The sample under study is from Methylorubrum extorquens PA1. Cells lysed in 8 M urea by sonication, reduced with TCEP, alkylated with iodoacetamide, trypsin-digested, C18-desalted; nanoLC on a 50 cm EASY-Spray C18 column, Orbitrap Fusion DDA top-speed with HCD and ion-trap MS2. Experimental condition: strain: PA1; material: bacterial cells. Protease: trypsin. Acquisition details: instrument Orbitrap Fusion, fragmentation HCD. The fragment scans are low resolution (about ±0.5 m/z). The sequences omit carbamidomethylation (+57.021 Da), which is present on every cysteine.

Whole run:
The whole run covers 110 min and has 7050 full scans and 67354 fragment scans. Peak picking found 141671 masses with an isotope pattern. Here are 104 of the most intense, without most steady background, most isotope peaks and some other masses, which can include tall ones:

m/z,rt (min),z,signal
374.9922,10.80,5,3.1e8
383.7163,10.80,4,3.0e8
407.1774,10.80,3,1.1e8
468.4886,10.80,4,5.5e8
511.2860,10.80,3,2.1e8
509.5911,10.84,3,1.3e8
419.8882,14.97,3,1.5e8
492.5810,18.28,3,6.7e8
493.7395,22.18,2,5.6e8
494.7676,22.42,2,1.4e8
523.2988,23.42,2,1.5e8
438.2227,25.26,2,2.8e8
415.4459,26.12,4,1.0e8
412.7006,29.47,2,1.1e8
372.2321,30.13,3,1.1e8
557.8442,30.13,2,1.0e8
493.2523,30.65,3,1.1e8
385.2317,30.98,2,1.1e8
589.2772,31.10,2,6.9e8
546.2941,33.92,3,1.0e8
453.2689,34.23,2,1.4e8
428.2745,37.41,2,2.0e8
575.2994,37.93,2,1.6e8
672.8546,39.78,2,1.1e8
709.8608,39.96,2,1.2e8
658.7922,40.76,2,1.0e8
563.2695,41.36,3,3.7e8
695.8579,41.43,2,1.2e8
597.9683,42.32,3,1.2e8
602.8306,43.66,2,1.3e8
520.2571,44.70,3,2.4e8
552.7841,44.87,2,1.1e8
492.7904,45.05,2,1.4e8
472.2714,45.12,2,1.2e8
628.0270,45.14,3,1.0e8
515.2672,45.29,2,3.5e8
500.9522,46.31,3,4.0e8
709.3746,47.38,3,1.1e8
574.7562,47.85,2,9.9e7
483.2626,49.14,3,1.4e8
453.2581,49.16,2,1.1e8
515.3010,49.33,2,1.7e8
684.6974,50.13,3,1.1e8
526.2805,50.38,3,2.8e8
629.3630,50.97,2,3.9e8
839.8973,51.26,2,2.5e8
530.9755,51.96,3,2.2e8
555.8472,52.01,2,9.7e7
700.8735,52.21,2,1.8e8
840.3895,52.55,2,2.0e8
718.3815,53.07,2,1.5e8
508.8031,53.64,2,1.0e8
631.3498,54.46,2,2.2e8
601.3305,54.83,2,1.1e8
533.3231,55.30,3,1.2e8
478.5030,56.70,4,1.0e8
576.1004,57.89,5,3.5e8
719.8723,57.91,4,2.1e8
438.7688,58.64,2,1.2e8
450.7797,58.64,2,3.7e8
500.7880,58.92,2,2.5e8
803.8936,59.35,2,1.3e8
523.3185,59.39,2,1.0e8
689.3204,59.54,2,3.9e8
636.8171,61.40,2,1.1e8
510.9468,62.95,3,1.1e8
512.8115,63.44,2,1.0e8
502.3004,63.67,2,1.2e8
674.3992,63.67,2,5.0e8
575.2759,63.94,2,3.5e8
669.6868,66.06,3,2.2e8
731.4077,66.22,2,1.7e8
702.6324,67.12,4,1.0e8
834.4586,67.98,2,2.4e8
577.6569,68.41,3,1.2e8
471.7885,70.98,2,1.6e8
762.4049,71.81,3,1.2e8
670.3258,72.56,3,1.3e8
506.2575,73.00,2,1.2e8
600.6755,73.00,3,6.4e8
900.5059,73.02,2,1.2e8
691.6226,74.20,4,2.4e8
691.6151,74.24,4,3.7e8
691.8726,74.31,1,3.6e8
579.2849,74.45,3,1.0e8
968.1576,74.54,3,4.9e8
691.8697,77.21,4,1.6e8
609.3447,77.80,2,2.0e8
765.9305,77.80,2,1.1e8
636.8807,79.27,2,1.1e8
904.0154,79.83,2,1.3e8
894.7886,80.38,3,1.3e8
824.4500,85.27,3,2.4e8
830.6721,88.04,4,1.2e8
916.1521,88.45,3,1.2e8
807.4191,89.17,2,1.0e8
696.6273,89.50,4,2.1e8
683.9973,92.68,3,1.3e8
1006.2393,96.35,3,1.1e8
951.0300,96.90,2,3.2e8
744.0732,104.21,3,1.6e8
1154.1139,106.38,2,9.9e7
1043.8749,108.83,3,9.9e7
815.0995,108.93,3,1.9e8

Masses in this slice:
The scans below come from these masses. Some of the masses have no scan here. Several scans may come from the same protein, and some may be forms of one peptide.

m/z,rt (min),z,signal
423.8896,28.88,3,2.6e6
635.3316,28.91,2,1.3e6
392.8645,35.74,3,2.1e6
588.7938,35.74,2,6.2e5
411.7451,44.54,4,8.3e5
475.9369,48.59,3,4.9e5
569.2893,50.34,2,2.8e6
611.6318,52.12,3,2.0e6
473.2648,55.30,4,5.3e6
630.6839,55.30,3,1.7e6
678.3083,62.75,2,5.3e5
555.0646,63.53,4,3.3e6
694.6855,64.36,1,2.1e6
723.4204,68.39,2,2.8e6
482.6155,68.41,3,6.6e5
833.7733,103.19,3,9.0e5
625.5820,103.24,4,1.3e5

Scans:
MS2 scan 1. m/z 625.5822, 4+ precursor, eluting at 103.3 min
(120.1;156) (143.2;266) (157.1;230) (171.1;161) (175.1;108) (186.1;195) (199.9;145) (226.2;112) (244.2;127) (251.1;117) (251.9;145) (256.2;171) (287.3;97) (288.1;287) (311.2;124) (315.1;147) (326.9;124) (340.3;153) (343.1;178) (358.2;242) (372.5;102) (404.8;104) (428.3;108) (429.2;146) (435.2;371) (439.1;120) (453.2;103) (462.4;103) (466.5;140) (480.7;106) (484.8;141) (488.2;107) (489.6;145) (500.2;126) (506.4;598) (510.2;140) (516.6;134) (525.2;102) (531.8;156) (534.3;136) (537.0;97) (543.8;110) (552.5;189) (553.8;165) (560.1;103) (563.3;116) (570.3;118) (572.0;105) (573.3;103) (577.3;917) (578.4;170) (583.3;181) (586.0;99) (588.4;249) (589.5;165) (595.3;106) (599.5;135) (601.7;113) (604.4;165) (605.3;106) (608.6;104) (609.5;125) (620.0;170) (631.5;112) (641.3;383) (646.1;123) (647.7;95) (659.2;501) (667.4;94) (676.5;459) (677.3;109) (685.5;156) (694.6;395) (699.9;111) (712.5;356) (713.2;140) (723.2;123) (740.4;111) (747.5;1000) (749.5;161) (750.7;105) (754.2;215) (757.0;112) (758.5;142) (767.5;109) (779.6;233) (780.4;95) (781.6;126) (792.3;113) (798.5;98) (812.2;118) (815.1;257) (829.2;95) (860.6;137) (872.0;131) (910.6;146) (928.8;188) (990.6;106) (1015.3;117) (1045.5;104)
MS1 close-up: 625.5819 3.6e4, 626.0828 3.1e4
Putative peptide: AALAEGGAAPTVMNAANEIAVAAFIR - 99%
From: 1-deoxy-D-xylulose 5-phosphate reductoisomerase (dxr, A0A2N9ASX5, Methylorubrum extorquens)
Peak assignments: 120.1 (immonium F), 143.2 (b2), 175.1 (y1), 256.2 (b3), 288.1 (y2), 435.2 (y3), 506.4 (y4), 570.3 (b7), 577.3 (y5), 578.4 (y5 isotope), 641.3 (b8), 676.5 (y6), 677.3 (y6 isotope), 712.5 (b9), 747.5 (y7), 860.6 (y8), 910.6 (b11)

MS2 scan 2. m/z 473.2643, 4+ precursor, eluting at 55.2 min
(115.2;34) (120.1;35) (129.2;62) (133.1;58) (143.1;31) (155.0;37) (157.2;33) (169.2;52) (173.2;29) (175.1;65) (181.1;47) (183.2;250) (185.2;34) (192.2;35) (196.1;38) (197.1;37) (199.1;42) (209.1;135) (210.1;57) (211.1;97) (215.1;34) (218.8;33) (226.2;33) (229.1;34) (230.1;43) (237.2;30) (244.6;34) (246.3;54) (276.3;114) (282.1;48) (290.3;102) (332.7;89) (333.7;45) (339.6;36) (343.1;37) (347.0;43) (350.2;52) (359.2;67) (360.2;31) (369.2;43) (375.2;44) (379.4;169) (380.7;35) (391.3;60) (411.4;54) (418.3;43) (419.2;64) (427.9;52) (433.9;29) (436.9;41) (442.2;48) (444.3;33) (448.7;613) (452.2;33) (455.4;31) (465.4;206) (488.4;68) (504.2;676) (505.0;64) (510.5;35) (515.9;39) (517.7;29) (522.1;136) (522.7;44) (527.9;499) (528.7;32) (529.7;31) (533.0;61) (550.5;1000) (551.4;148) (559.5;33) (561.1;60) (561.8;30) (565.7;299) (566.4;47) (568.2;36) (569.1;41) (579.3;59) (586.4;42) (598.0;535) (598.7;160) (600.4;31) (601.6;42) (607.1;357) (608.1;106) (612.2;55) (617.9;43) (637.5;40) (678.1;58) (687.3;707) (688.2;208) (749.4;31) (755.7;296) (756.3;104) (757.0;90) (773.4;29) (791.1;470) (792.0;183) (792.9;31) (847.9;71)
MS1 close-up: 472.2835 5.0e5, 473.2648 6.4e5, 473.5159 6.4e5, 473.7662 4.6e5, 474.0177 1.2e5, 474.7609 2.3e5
Putative peptide: VPIAHCLGLGDRLEIAR - 99%
From: 1-deoxy-D-xylulose 5-phosphate reductoisomerase (dxr, A0A2N9ASX5, Methylorubrum extorquens)
Peak assignments: 175.1 (y1), 246.3 (y2), 359.2 (y3), 379.4 (y6 2+), 465.4 (y8 2+), 488.4 (y4), 504.2 (y13 3+), 522.1 (y9 2+), 527.9 (y14 3+), 550.5 (y10 2+), 565.7 (y15 3+), 598.0 (y16 3+ or y11-H2O 2+), 607.1 (y11 2+), 687.3 (y12 2+), 755.7 (y13 2+), 791.1 (y14 2+)

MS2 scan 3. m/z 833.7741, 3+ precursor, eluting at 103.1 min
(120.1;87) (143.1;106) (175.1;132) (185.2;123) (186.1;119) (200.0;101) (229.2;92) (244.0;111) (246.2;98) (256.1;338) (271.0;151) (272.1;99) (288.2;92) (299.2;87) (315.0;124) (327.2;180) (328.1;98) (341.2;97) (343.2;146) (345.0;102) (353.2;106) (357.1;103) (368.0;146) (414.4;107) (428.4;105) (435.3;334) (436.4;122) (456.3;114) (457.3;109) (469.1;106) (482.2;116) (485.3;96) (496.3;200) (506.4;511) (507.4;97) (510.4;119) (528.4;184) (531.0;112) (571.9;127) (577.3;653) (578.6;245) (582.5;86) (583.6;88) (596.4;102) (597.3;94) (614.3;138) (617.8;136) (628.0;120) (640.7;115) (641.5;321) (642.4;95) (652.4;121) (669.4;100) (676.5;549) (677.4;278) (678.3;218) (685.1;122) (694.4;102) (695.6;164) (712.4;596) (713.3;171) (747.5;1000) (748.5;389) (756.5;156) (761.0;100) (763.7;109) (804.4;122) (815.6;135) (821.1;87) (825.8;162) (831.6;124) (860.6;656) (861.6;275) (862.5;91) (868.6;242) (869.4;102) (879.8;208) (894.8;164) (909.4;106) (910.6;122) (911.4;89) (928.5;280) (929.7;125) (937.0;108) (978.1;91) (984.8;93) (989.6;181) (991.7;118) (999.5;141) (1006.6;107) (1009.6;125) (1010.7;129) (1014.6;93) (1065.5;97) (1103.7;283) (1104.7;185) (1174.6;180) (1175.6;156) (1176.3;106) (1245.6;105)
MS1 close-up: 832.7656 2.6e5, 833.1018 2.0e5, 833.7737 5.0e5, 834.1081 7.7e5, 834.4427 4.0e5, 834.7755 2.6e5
Same neutral mass as scan 1, in a different charge state and at about the same time. Recurring here: that scan's y1, y2, y3, y4, y5, y6, y7 and y8.
Putative peptide: AALAEGGAAPTVMNAANEIAVAAFIR - 99%
From: 1-deoxy-D-xylulose 5-phosphate reductoisomerase (dxr, A0A2N9ASX5, Methylorubrum extorquens)
Peak assignments: 120.1 (immonium F), 143.1 (b2), 175.1 (y1), 256.1 (b3), 288.2 (y2), 299.2 (a4), 327.2 (b4), 435.3 (y3), 436.4 (y3 isotope), 456.3 (b5), 485.3 (a6), 506.4 (y4), 507.4 (y4 isotope), 577.3 (y5), 628.0 (b14 2+), 641.5 (b8), 642.4 (b8 isotope), 676.5 (y6), 677.4 (y6 isotope), 694.4 (b9-H2O), 712.4 (b9), 713.3 (b9 isotope), 747.5 (y7), 748.5 (y7 isotope), 860.6 (y8), 861.6 (y8 isotope), 910.6 (b11), 911.4 (b11 isotope), 989.6 (y9), 1009.6 (b12), 1103.7 (y10), 1104.7 (y10 isotope), 1245.6 (y12)

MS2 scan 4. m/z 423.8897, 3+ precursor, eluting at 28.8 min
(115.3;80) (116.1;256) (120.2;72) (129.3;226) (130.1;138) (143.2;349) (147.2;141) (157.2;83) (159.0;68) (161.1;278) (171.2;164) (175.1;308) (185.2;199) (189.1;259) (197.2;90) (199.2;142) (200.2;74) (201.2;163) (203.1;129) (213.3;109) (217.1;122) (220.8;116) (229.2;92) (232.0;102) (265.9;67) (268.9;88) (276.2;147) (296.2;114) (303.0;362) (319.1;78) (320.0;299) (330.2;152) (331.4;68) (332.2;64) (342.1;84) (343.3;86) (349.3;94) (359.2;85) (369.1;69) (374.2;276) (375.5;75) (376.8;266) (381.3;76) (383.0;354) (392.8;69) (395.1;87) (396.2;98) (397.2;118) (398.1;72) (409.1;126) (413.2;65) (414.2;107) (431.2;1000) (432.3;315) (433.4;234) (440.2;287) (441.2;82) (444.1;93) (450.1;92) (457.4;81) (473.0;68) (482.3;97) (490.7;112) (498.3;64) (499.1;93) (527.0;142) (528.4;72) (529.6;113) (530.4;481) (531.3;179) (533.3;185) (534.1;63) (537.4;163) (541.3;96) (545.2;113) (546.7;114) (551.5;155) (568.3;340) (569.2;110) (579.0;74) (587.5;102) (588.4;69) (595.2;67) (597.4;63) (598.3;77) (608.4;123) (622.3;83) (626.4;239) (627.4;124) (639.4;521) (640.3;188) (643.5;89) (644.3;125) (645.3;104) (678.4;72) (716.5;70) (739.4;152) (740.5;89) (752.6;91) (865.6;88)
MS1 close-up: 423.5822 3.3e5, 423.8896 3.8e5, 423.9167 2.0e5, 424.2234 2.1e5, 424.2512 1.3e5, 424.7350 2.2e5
Putative peptide: STTDLLAQHAGR - 99%
From: 1-deoxy-D-xylulose 5-phosphate reductoisomerase (dxr, A0A2N9ASX5, Methylorubrum extorquens)
Peak assignments: 161.1 (a2), 175.1 (y1), 189.1 (b2), 303.0 (y3), 376.8 (y7 2+), 440.2 (y4), 441.2 (y4 isotope), 490.7 (y9 2+), 541.3 (y10 2+), 568.3 (y5), 569.2 (y5 isotope), 639.4 (y6), 640.3 (y6 isotope), 865.6 (y8)

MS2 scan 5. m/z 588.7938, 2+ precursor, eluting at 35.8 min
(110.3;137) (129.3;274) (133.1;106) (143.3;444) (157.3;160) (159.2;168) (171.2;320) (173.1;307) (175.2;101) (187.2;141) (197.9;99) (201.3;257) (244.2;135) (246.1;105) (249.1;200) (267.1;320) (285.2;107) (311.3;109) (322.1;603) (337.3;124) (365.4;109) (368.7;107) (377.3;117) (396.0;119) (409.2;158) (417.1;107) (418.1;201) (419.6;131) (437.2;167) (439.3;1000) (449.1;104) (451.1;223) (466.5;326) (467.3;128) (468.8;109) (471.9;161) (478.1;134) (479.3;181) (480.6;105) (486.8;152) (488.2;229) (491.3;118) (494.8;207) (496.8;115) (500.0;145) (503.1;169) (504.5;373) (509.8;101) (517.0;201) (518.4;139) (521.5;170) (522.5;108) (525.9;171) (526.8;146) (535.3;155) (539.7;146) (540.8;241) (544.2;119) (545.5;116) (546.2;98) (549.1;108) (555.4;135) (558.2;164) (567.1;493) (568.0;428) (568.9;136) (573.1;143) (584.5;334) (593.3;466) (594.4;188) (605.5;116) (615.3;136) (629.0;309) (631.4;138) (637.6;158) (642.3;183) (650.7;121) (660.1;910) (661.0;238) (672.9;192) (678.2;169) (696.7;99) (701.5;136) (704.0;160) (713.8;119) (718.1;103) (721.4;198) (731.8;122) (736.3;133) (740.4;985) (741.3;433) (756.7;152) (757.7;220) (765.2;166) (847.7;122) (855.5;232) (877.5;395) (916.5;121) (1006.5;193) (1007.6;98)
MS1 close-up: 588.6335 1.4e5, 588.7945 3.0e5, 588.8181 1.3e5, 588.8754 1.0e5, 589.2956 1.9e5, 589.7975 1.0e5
Putative peptide: AVEHFAAEFR - 99%
From: 1-deoxy-D-xylulose 5-phosphate reductoisomerase (dxr, A0A2N9ASX5, Methylorubrum extorquens)
Peak assignments: 110.3 (immonium H), 143.3 (a2), 171.2 (b2), 175.2 (y1), 322.1 (y2), 409.2 (a4), 437.2 (b4), 439.3 (y7 2+), 451.1 (y3), 584.5 (b5), 593.3 (y5), 594.4 (y5 isotope), 740.4 (y6), 741.3 (y6 isotope), 855.5 (b8), 877.5 (y7), 1006.5 (y8), 1007.6 (y8 isotope)

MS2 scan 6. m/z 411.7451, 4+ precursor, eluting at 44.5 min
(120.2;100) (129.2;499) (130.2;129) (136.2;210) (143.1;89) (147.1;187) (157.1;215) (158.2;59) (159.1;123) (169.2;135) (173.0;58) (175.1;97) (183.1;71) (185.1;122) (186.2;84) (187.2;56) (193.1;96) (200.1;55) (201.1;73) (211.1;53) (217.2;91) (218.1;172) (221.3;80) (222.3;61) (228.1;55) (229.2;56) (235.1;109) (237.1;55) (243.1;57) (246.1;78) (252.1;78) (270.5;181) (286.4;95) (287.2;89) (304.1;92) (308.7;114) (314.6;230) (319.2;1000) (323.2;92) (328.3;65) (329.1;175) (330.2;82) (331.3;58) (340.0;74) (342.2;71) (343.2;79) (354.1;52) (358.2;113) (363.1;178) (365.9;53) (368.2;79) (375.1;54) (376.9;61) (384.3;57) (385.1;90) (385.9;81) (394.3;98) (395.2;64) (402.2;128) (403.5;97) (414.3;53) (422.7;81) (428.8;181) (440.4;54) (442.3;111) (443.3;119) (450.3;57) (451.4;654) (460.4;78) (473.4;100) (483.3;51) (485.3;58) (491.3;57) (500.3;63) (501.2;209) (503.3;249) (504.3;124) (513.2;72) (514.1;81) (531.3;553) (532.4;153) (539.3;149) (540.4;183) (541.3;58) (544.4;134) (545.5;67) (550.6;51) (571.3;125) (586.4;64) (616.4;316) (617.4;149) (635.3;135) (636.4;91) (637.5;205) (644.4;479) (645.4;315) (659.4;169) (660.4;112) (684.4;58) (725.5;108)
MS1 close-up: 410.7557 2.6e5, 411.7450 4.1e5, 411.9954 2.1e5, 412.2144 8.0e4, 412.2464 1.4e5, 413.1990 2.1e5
Putative peptide: FRVGALVGGKDAAALAK - 99%
From: 1-deoxy-D-xylulose 5-phosphate reductoisomerase (dxr, A0A2N9ASX5, Methylorubrum extorquens)
Peak assignments: 147.1 (y1), 200.1 (y2-H2O), 218.1 (y2), 384.3 (y4-H2O), 394.3 (y8 2+), 402.2 (y4), 422.7 (y9 2+), 443.3 (b4-NH3), 451.4 (y10 2+), 460.4 (b4), 473.4 (y5), 513.2 (b5-H2O), 531.3 (b5), 532.4 (b5 isotope), 544.4 (y6), 586.4 (b12 2+), 616.4 (a6), 644.4 (b6), 659.4 (y7)

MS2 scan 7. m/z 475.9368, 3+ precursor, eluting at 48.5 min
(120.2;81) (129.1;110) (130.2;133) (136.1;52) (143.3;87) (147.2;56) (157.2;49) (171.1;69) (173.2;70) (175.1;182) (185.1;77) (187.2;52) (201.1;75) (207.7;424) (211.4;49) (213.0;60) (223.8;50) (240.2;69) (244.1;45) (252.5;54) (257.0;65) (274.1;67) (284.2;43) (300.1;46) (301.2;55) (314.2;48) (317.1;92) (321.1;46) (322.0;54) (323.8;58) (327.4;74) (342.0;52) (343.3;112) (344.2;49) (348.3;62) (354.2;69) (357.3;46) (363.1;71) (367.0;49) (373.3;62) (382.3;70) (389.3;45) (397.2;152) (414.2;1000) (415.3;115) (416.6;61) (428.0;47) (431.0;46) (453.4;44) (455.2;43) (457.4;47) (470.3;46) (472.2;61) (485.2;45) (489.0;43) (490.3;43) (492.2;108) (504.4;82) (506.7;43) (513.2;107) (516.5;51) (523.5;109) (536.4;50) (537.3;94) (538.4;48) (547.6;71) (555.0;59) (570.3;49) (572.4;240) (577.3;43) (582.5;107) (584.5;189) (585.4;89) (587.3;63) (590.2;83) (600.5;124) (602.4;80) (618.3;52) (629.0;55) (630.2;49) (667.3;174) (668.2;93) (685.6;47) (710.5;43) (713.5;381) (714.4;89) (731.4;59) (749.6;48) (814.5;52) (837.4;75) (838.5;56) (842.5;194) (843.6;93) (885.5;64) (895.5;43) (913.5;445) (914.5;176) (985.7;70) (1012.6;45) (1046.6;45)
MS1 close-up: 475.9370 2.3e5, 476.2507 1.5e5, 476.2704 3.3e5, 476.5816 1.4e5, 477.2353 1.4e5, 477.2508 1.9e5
Putative peptide: VRAWSLEAVPAAR - 99%
From: 1-deoxy-D-xylulose 5-phosphate reductoisomerase (dxr, A0A2N9ASX5, Methylorubrum extorquens)
Peak assignments: 175.1 (y1), 207.7 (y4 2+), 317.1 (y3), 327.4 (b3), 397.2 (y4-NH3), 414.2 (y4), 415.3 (y4 isotope), 513.2 (y5 or b4), 572.4 (a5), 584.5 (y6), 585.4 (y6 isotope), 600.5 (b5), 713.5 (y7 or b6), 842.5 (b7), 843.6 (b7 isotope), 913.5 (y9 or b8), 1012.6 (b9)

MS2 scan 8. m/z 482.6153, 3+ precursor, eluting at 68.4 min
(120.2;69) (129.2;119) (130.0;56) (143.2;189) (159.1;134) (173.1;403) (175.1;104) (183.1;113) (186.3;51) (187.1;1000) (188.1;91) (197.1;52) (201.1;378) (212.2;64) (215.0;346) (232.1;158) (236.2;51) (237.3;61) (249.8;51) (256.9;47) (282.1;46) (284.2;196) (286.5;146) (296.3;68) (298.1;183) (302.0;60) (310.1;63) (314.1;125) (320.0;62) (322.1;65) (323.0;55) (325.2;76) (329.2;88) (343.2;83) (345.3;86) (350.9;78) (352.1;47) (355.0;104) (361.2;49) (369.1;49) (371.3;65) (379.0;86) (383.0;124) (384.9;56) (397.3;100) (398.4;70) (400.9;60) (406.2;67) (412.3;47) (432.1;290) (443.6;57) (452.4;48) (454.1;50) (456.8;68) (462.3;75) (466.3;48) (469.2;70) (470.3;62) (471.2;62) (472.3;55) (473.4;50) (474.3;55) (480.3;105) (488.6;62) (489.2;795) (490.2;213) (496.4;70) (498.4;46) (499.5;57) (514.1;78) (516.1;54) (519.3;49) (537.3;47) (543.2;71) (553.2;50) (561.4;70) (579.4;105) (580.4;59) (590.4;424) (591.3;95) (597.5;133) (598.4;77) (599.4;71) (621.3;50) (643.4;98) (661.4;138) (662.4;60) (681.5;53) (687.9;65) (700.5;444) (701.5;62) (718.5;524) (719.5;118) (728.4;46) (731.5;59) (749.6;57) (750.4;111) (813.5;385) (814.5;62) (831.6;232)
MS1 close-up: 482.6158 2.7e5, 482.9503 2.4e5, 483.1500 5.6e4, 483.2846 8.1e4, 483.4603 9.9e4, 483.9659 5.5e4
Putative peptide: TLTVTVLGATGSIGR - 99%
From: 1-deoxy-D-xylulose 5-phosphate reductoisomerase (dxr, A0A2N9ASX5, Methylorubrum extorquens)
Peak assignments: 173.1 (y3 2+), 175.1 (y1), 187.1 (a2), 215.0 (b2), 232.1 (y2), 298.1 (b3-H2O), 345.3 (y3), 397.3 (b4-H2O), 432.1 (y4), 489.2 (y5), 490.2 (y5 isotope), 590.4 (y6), 591.3 (y6 isotope), 597.5 (b6-H2O), 661.4 (y7), 662.4 (y7 isotope), 718.5 (y8), 719.5 (y8 isotope), 728.4 (b7), 831.6 (y9)

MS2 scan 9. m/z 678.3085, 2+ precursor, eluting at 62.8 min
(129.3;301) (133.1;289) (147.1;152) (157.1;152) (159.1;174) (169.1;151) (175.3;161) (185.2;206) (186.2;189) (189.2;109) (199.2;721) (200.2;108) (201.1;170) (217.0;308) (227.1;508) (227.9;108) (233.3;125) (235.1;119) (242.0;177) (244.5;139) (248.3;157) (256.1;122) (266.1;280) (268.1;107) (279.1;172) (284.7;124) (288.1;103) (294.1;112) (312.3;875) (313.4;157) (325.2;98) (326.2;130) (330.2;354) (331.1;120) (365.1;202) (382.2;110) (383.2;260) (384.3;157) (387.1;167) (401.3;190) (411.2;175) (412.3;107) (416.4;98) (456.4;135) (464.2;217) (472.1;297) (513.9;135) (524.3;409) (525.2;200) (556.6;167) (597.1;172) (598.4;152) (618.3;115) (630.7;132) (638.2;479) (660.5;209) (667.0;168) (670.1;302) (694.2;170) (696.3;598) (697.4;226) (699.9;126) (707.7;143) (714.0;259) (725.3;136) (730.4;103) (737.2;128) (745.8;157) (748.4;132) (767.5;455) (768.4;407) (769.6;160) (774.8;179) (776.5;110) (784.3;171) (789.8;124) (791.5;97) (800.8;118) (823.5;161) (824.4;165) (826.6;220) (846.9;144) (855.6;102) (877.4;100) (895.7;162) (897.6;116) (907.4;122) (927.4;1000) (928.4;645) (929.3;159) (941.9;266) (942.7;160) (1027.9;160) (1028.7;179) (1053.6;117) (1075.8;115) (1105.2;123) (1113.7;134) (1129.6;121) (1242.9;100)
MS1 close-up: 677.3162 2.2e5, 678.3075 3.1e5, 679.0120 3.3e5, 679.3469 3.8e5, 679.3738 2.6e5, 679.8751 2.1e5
Putative peptide: ESLVCAGDAFMR - 99%
From: 1-deoxy-D-xylulose 5-phosphate reductoisomerase (dxr, A0A2N9ASX5, Methylorubrum extorquens)
Peak assignments: 157.1 (y1-H2O), 175.3 (y1), 189.2 (a2), 199.2 (b2-H2O), 217.0 (b2), 312.3 (b3-H2O), 330.2 (b3), 401.3 (a4), 411.2 (b4-H2O), 513.9 (y9 2+), 524.3 (y4), 696.3 (y6), 697.4 (y6 isotope), 767.5 (y7), 927.4 (y8), 928.4 (y8 isotope)

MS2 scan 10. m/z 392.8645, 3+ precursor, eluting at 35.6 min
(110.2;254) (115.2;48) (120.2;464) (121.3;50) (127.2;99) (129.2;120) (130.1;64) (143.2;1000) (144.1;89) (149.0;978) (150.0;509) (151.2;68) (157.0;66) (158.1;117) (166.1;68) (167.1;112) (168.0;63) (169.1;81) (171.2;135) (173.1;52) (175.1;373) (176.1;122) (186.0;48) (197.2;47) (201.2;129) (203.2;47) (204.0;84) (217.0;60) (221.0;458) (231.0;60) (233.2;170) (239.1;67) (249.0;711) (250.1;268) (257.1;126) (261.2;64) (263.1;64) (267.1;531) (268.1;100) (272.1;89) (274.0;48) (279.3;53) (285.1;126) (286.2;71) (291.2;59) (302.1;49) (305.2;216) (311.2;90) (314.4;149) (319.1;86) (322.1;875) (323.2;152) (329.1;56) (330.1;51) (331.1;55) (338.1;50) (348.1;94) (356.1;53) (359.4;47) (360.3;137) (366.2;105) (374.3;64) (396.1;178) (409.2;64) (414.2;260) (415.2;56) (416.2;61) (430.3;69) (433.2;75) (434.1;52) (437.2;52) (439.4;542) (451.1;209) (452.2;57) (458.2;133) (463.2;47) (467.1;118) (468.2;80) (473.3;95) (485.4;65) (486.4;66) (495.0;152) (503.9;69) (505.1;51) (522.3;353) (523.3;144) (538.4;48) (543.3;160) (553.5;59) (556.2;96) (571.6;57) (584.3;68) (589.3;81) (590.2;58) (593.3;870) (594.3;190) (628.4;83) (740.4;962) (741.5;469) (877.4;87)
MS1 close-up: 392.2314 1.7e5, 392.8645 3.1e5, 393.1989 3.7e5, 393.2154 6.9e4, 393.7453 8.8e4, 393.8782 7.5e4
Same neutral mass as scan 5, at another charge and at about the same time. The peaks in common include that scan's b5, y1, y2, y3, y5, y6, y7 and y7 2+.
Putative peptide: AVEHFAAEFR - 99%
From: 1-deoxy-D-xylulose 5-phosphate reductoisomerase (dxr, A0A2N9ASX5, Methylorubrum extorquens)
Peak assignments: 120.2 (immonium F), 143.2 (a2), 158.1 (y1-NH3), 171.2 (b2), 175.1 (y1), 272.1 (a3), 305.2 (y2-NH3), 319.1 (b6-H2O 2+), 322.1 (y2), 433.2 (y3-H2O), 437.2 (b4), 439.4 (y7 2+), 451.1 (y3), 452.2 (y3 isotope), 522.3 (y4), 523.3 (y4 isotope), 584.3 (b5), 593.3 (y5), 594.3 (y5 isotope), 740.4 (y6), 741.5 (y6 isotope), 877.4 (y7)

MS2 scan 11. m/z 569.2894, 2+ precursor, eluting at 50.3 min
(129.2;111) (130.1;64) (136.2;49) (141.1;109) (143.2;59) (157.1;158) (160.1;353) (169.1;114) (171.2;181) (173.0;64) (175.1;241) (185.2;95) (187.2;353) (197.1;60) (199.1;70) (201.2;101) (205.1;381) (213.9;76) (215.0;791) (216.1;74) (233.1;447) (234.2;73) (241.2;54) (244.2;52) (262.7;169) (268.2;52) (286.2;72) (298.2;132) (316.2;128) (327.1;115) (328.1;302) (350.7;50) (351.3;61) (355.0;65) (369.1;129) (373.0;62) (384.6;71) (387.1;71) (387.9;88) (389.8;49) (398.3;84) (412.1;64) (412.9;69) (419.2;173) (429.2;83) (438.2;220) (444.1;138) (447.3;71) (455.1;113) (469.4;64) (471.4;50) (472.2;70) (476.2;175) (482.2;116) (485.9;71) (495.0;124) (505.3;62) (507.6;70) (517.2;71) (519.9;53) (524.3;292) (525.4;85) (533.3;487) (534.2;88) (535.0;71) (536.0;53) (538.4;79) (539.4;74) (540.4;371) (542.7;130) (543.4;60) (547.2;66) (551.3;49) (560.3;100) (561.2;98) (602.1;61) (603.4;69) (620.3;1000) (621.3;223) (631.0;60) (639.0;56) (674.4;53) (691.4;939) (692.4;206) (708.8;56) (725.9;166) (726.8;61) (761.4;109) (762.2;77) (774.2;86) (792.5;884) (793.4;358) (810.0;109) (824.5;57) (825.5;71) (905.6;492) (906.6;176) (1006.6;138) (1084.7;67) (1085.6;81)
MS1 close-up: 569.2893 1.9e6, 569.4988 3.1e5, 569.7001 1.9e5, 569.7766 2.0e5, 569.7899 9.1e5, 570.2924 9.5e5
Putative peptide: MTLTASGGPFR - 99%
From: 1-deoxy-D-xylulose 5-phosphate reductoisomerase (dxr, A0A2N9ASX5, Methylorubrum extorquens)
Peak assignments: 157.1 (y1-H2O), 175.1 (y1), 205.1 (a2), 215.0 (b2-H2O), 233.1 (b2), 419.2 (y3), 429.2 (b4-H2O), 447.3 (b4), 476.2 (y4), 495.0 (y10-H2O 2+), 533.3 (y5), 534.2 (y5 isotope), 560.3 (prec-H2O 2+), 603.4 (y6-NH3), 620.3 (y6), 621.3 (y6 isotope), 674.4 (y7-NH3), 691.4 (y7), 692.4 (y7 isotope), 792.5 (y8), 793.4 (y8 isotope), 905.6 (y9), 906.6 (y9 isotope), 1006.6 (y10)

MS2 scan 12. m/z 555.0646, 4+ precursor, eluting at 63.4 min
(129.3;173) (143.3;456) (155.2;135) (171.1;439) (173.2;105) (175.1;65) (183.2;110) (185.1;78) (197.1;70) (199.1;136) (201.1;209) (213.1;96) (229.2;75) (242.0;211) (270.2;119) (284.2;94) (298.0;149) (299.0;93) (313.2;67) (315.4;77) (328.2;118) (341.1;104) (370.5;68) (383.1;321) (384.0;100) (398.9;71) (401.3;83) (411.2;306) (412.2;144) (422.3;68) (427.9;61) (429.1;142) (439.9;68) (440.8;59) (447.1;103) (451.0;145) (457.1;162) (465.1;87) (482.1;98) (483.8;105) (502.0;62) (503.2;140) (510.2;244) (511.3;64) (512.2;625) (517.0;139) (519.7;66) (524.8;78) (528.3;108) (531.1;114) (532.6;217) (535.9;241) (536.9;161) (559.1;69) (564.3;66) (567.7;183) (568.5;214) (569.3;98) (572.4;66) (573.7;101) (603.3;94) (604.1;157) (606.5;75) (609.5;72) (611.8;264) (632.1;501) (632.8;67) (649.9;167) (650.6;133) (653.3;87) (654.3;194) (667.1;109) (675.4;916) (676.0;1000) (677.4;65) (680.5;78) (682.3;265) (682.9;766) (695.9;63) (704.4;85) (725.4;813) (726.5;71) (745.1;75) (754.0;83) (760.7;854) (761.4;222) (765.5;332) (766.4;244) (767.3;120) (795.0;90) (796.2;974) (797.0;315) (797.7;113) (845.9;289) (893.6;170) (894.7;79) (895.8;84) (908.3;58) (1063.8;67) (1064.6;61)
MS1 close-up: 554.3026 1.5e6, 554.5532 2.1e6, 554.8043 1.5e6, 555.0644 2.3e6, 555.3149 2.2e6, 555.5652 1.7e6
Putative peptide: EADIVVAAVSGAAGLKPTHAALR - 99%
From: 1-deoxy-D-xylulose 5-phosphate reductoisomerase (dxr, A0A2N9ASX5, Methylorubrum extorquens)
Peak assignments: 175.1 (y1), 183.2 (b2-H2O), 201.1 (b2), 270.2 (y2-H2O), 383.1 (y7 2+), 411.2 (b4-H2O), 429.1 (b4), 510.2 (b5-H2O), 511.3 (b5-H2O isotope), 528.3 (b5), 531.1 (y17 3+), 603.3 (y12 2+), 606.5 (b14 2+), 632.1 (y13 2+), 675.4 (y14 2+), 680.5 (b7-H2O), 725.4 (y15 2+), 760.7 (y16 2+), 765.5 (y7), 796.2 (y17 2+), 893.6 (y8), 1063.8 (y10)

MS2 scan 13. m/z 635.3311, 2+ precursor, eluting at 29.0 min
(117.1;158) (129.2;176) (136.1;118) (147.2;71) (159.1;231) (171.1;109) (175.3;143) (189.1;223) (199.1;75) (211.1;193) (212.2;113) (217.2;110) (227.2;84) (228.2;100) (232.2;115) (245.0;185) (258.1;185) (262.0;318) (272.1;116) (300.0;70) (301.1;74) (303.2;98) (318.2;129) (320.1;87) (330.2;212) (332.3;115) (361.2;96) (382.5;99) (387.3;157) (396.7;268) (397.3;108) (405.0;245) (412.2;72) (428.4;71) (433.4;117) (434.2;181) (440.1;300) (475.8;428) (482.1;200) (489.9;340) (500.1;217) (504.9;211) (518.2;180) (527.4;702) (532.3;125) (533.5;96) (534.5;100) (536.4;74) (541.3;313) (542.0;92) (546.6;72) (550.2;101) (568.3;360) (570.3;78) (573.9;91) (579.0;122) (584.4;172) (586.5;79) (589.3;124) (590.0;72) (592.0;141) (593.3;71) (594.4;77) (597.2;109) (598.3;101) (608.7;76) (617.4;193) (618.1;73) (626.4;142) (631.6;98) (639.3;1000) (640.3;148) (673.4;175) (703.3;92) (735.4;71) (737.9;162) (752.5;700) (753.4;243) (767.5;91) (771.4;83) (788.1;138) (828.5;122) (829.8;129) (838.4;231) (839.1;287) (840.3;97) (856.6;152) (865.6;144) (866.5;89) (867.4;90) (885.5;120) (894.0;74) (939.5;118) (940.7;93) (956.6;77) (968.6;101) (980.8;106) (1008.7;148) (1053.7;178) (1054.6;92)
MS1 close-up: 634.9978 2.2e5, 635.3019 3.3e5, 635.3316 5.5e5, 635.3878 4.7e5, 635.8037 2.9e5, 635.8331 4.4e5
The same neutral mass as scan 4, at another charge and at about the same time. The peaks in common include that scan's b2, y1, y3, y4, y5, y6, y8 and y10 2+.
Putative peptide: STTDLLAQHAGR - 99%
From: 1-deoxy-D-xylulose 5-phosphate reductoisomerase (dxr, A0A2N9ASX5, Methylorubrum extorquens)
Peak assignments: 171.1 (b2-H2O), 175.3 (y1), 189.1 (b2), 232.2 (y2), 262.0 (a3), 272.1 (b3-H2O), 303.2 (y3), 405.0 (b4), 433.4 (y8 2+), 440.1 (y4), 518.2 (b5), 541.3 (y10 2+), 568.3 (y5), 592.0 (y11 2+), 626.4 (prec-H2O 2+), 639.3 (y6), 640.3 (y6 isotope), 735.4 (y7-NH3), 752.5 (y7), 753.4 (y7 isotope), 865.6 (y8), 866.5 (y8 isotope)

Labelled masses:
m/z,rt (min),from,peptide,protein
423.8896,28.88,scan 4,STTDLLAQHAGR,dxr
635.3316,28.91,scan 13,STTDLLAQHAGR,dxr
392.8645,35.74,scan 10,AVEHFAAEFR,dxr
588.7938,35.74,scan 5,AVEHFAAEFR,dxr
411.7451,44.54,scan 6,FRVGALVGGKDAAALAK,dxr
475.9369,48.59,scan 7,VRAWSLEAVPAAR,dxr
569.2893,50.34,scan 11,MTLTASGGPFR,dxr
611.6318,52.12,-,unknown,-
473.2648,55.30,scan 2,VPIAHCLGLGDRLEIAR,dxr
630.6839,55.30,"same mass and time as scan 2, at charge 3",VPIAHCLGLGDRLEIAR,dxr
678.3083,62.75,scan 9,ESLVCAGDAFMR,dxr
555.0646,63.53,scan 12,EADIVVAAVSGAAGLKPTHAALR,dxr
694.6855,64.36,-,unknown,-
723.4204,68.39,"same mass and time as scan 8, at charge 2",TLTVTVLGATGSIGR,dxr
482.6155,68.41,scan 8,TLTVTVLGATGSIGR,dxr
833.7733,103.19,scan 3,AALAEGGAAPTVMNAANEIAVAAFIR,dxr
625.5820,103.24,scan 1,AALAEGGAAPTVMNAANEIAVAAFIR,dxr

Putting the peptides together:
- Scans 1, 2, 3, 4, 5, 6, 7, 8, 9, 10, 11, 12 and 13: 10 peptides of 1-deoxy-D-xylulose 5-phosphate reductoisomerase (dxr, A0A2N9ASX5, Methylorubrum extorquens). These scans cover residues 2-45, 91-113, 124-135, 169-179, 266-282, 312-337, 352-361 and 377-389 of its 392 residues.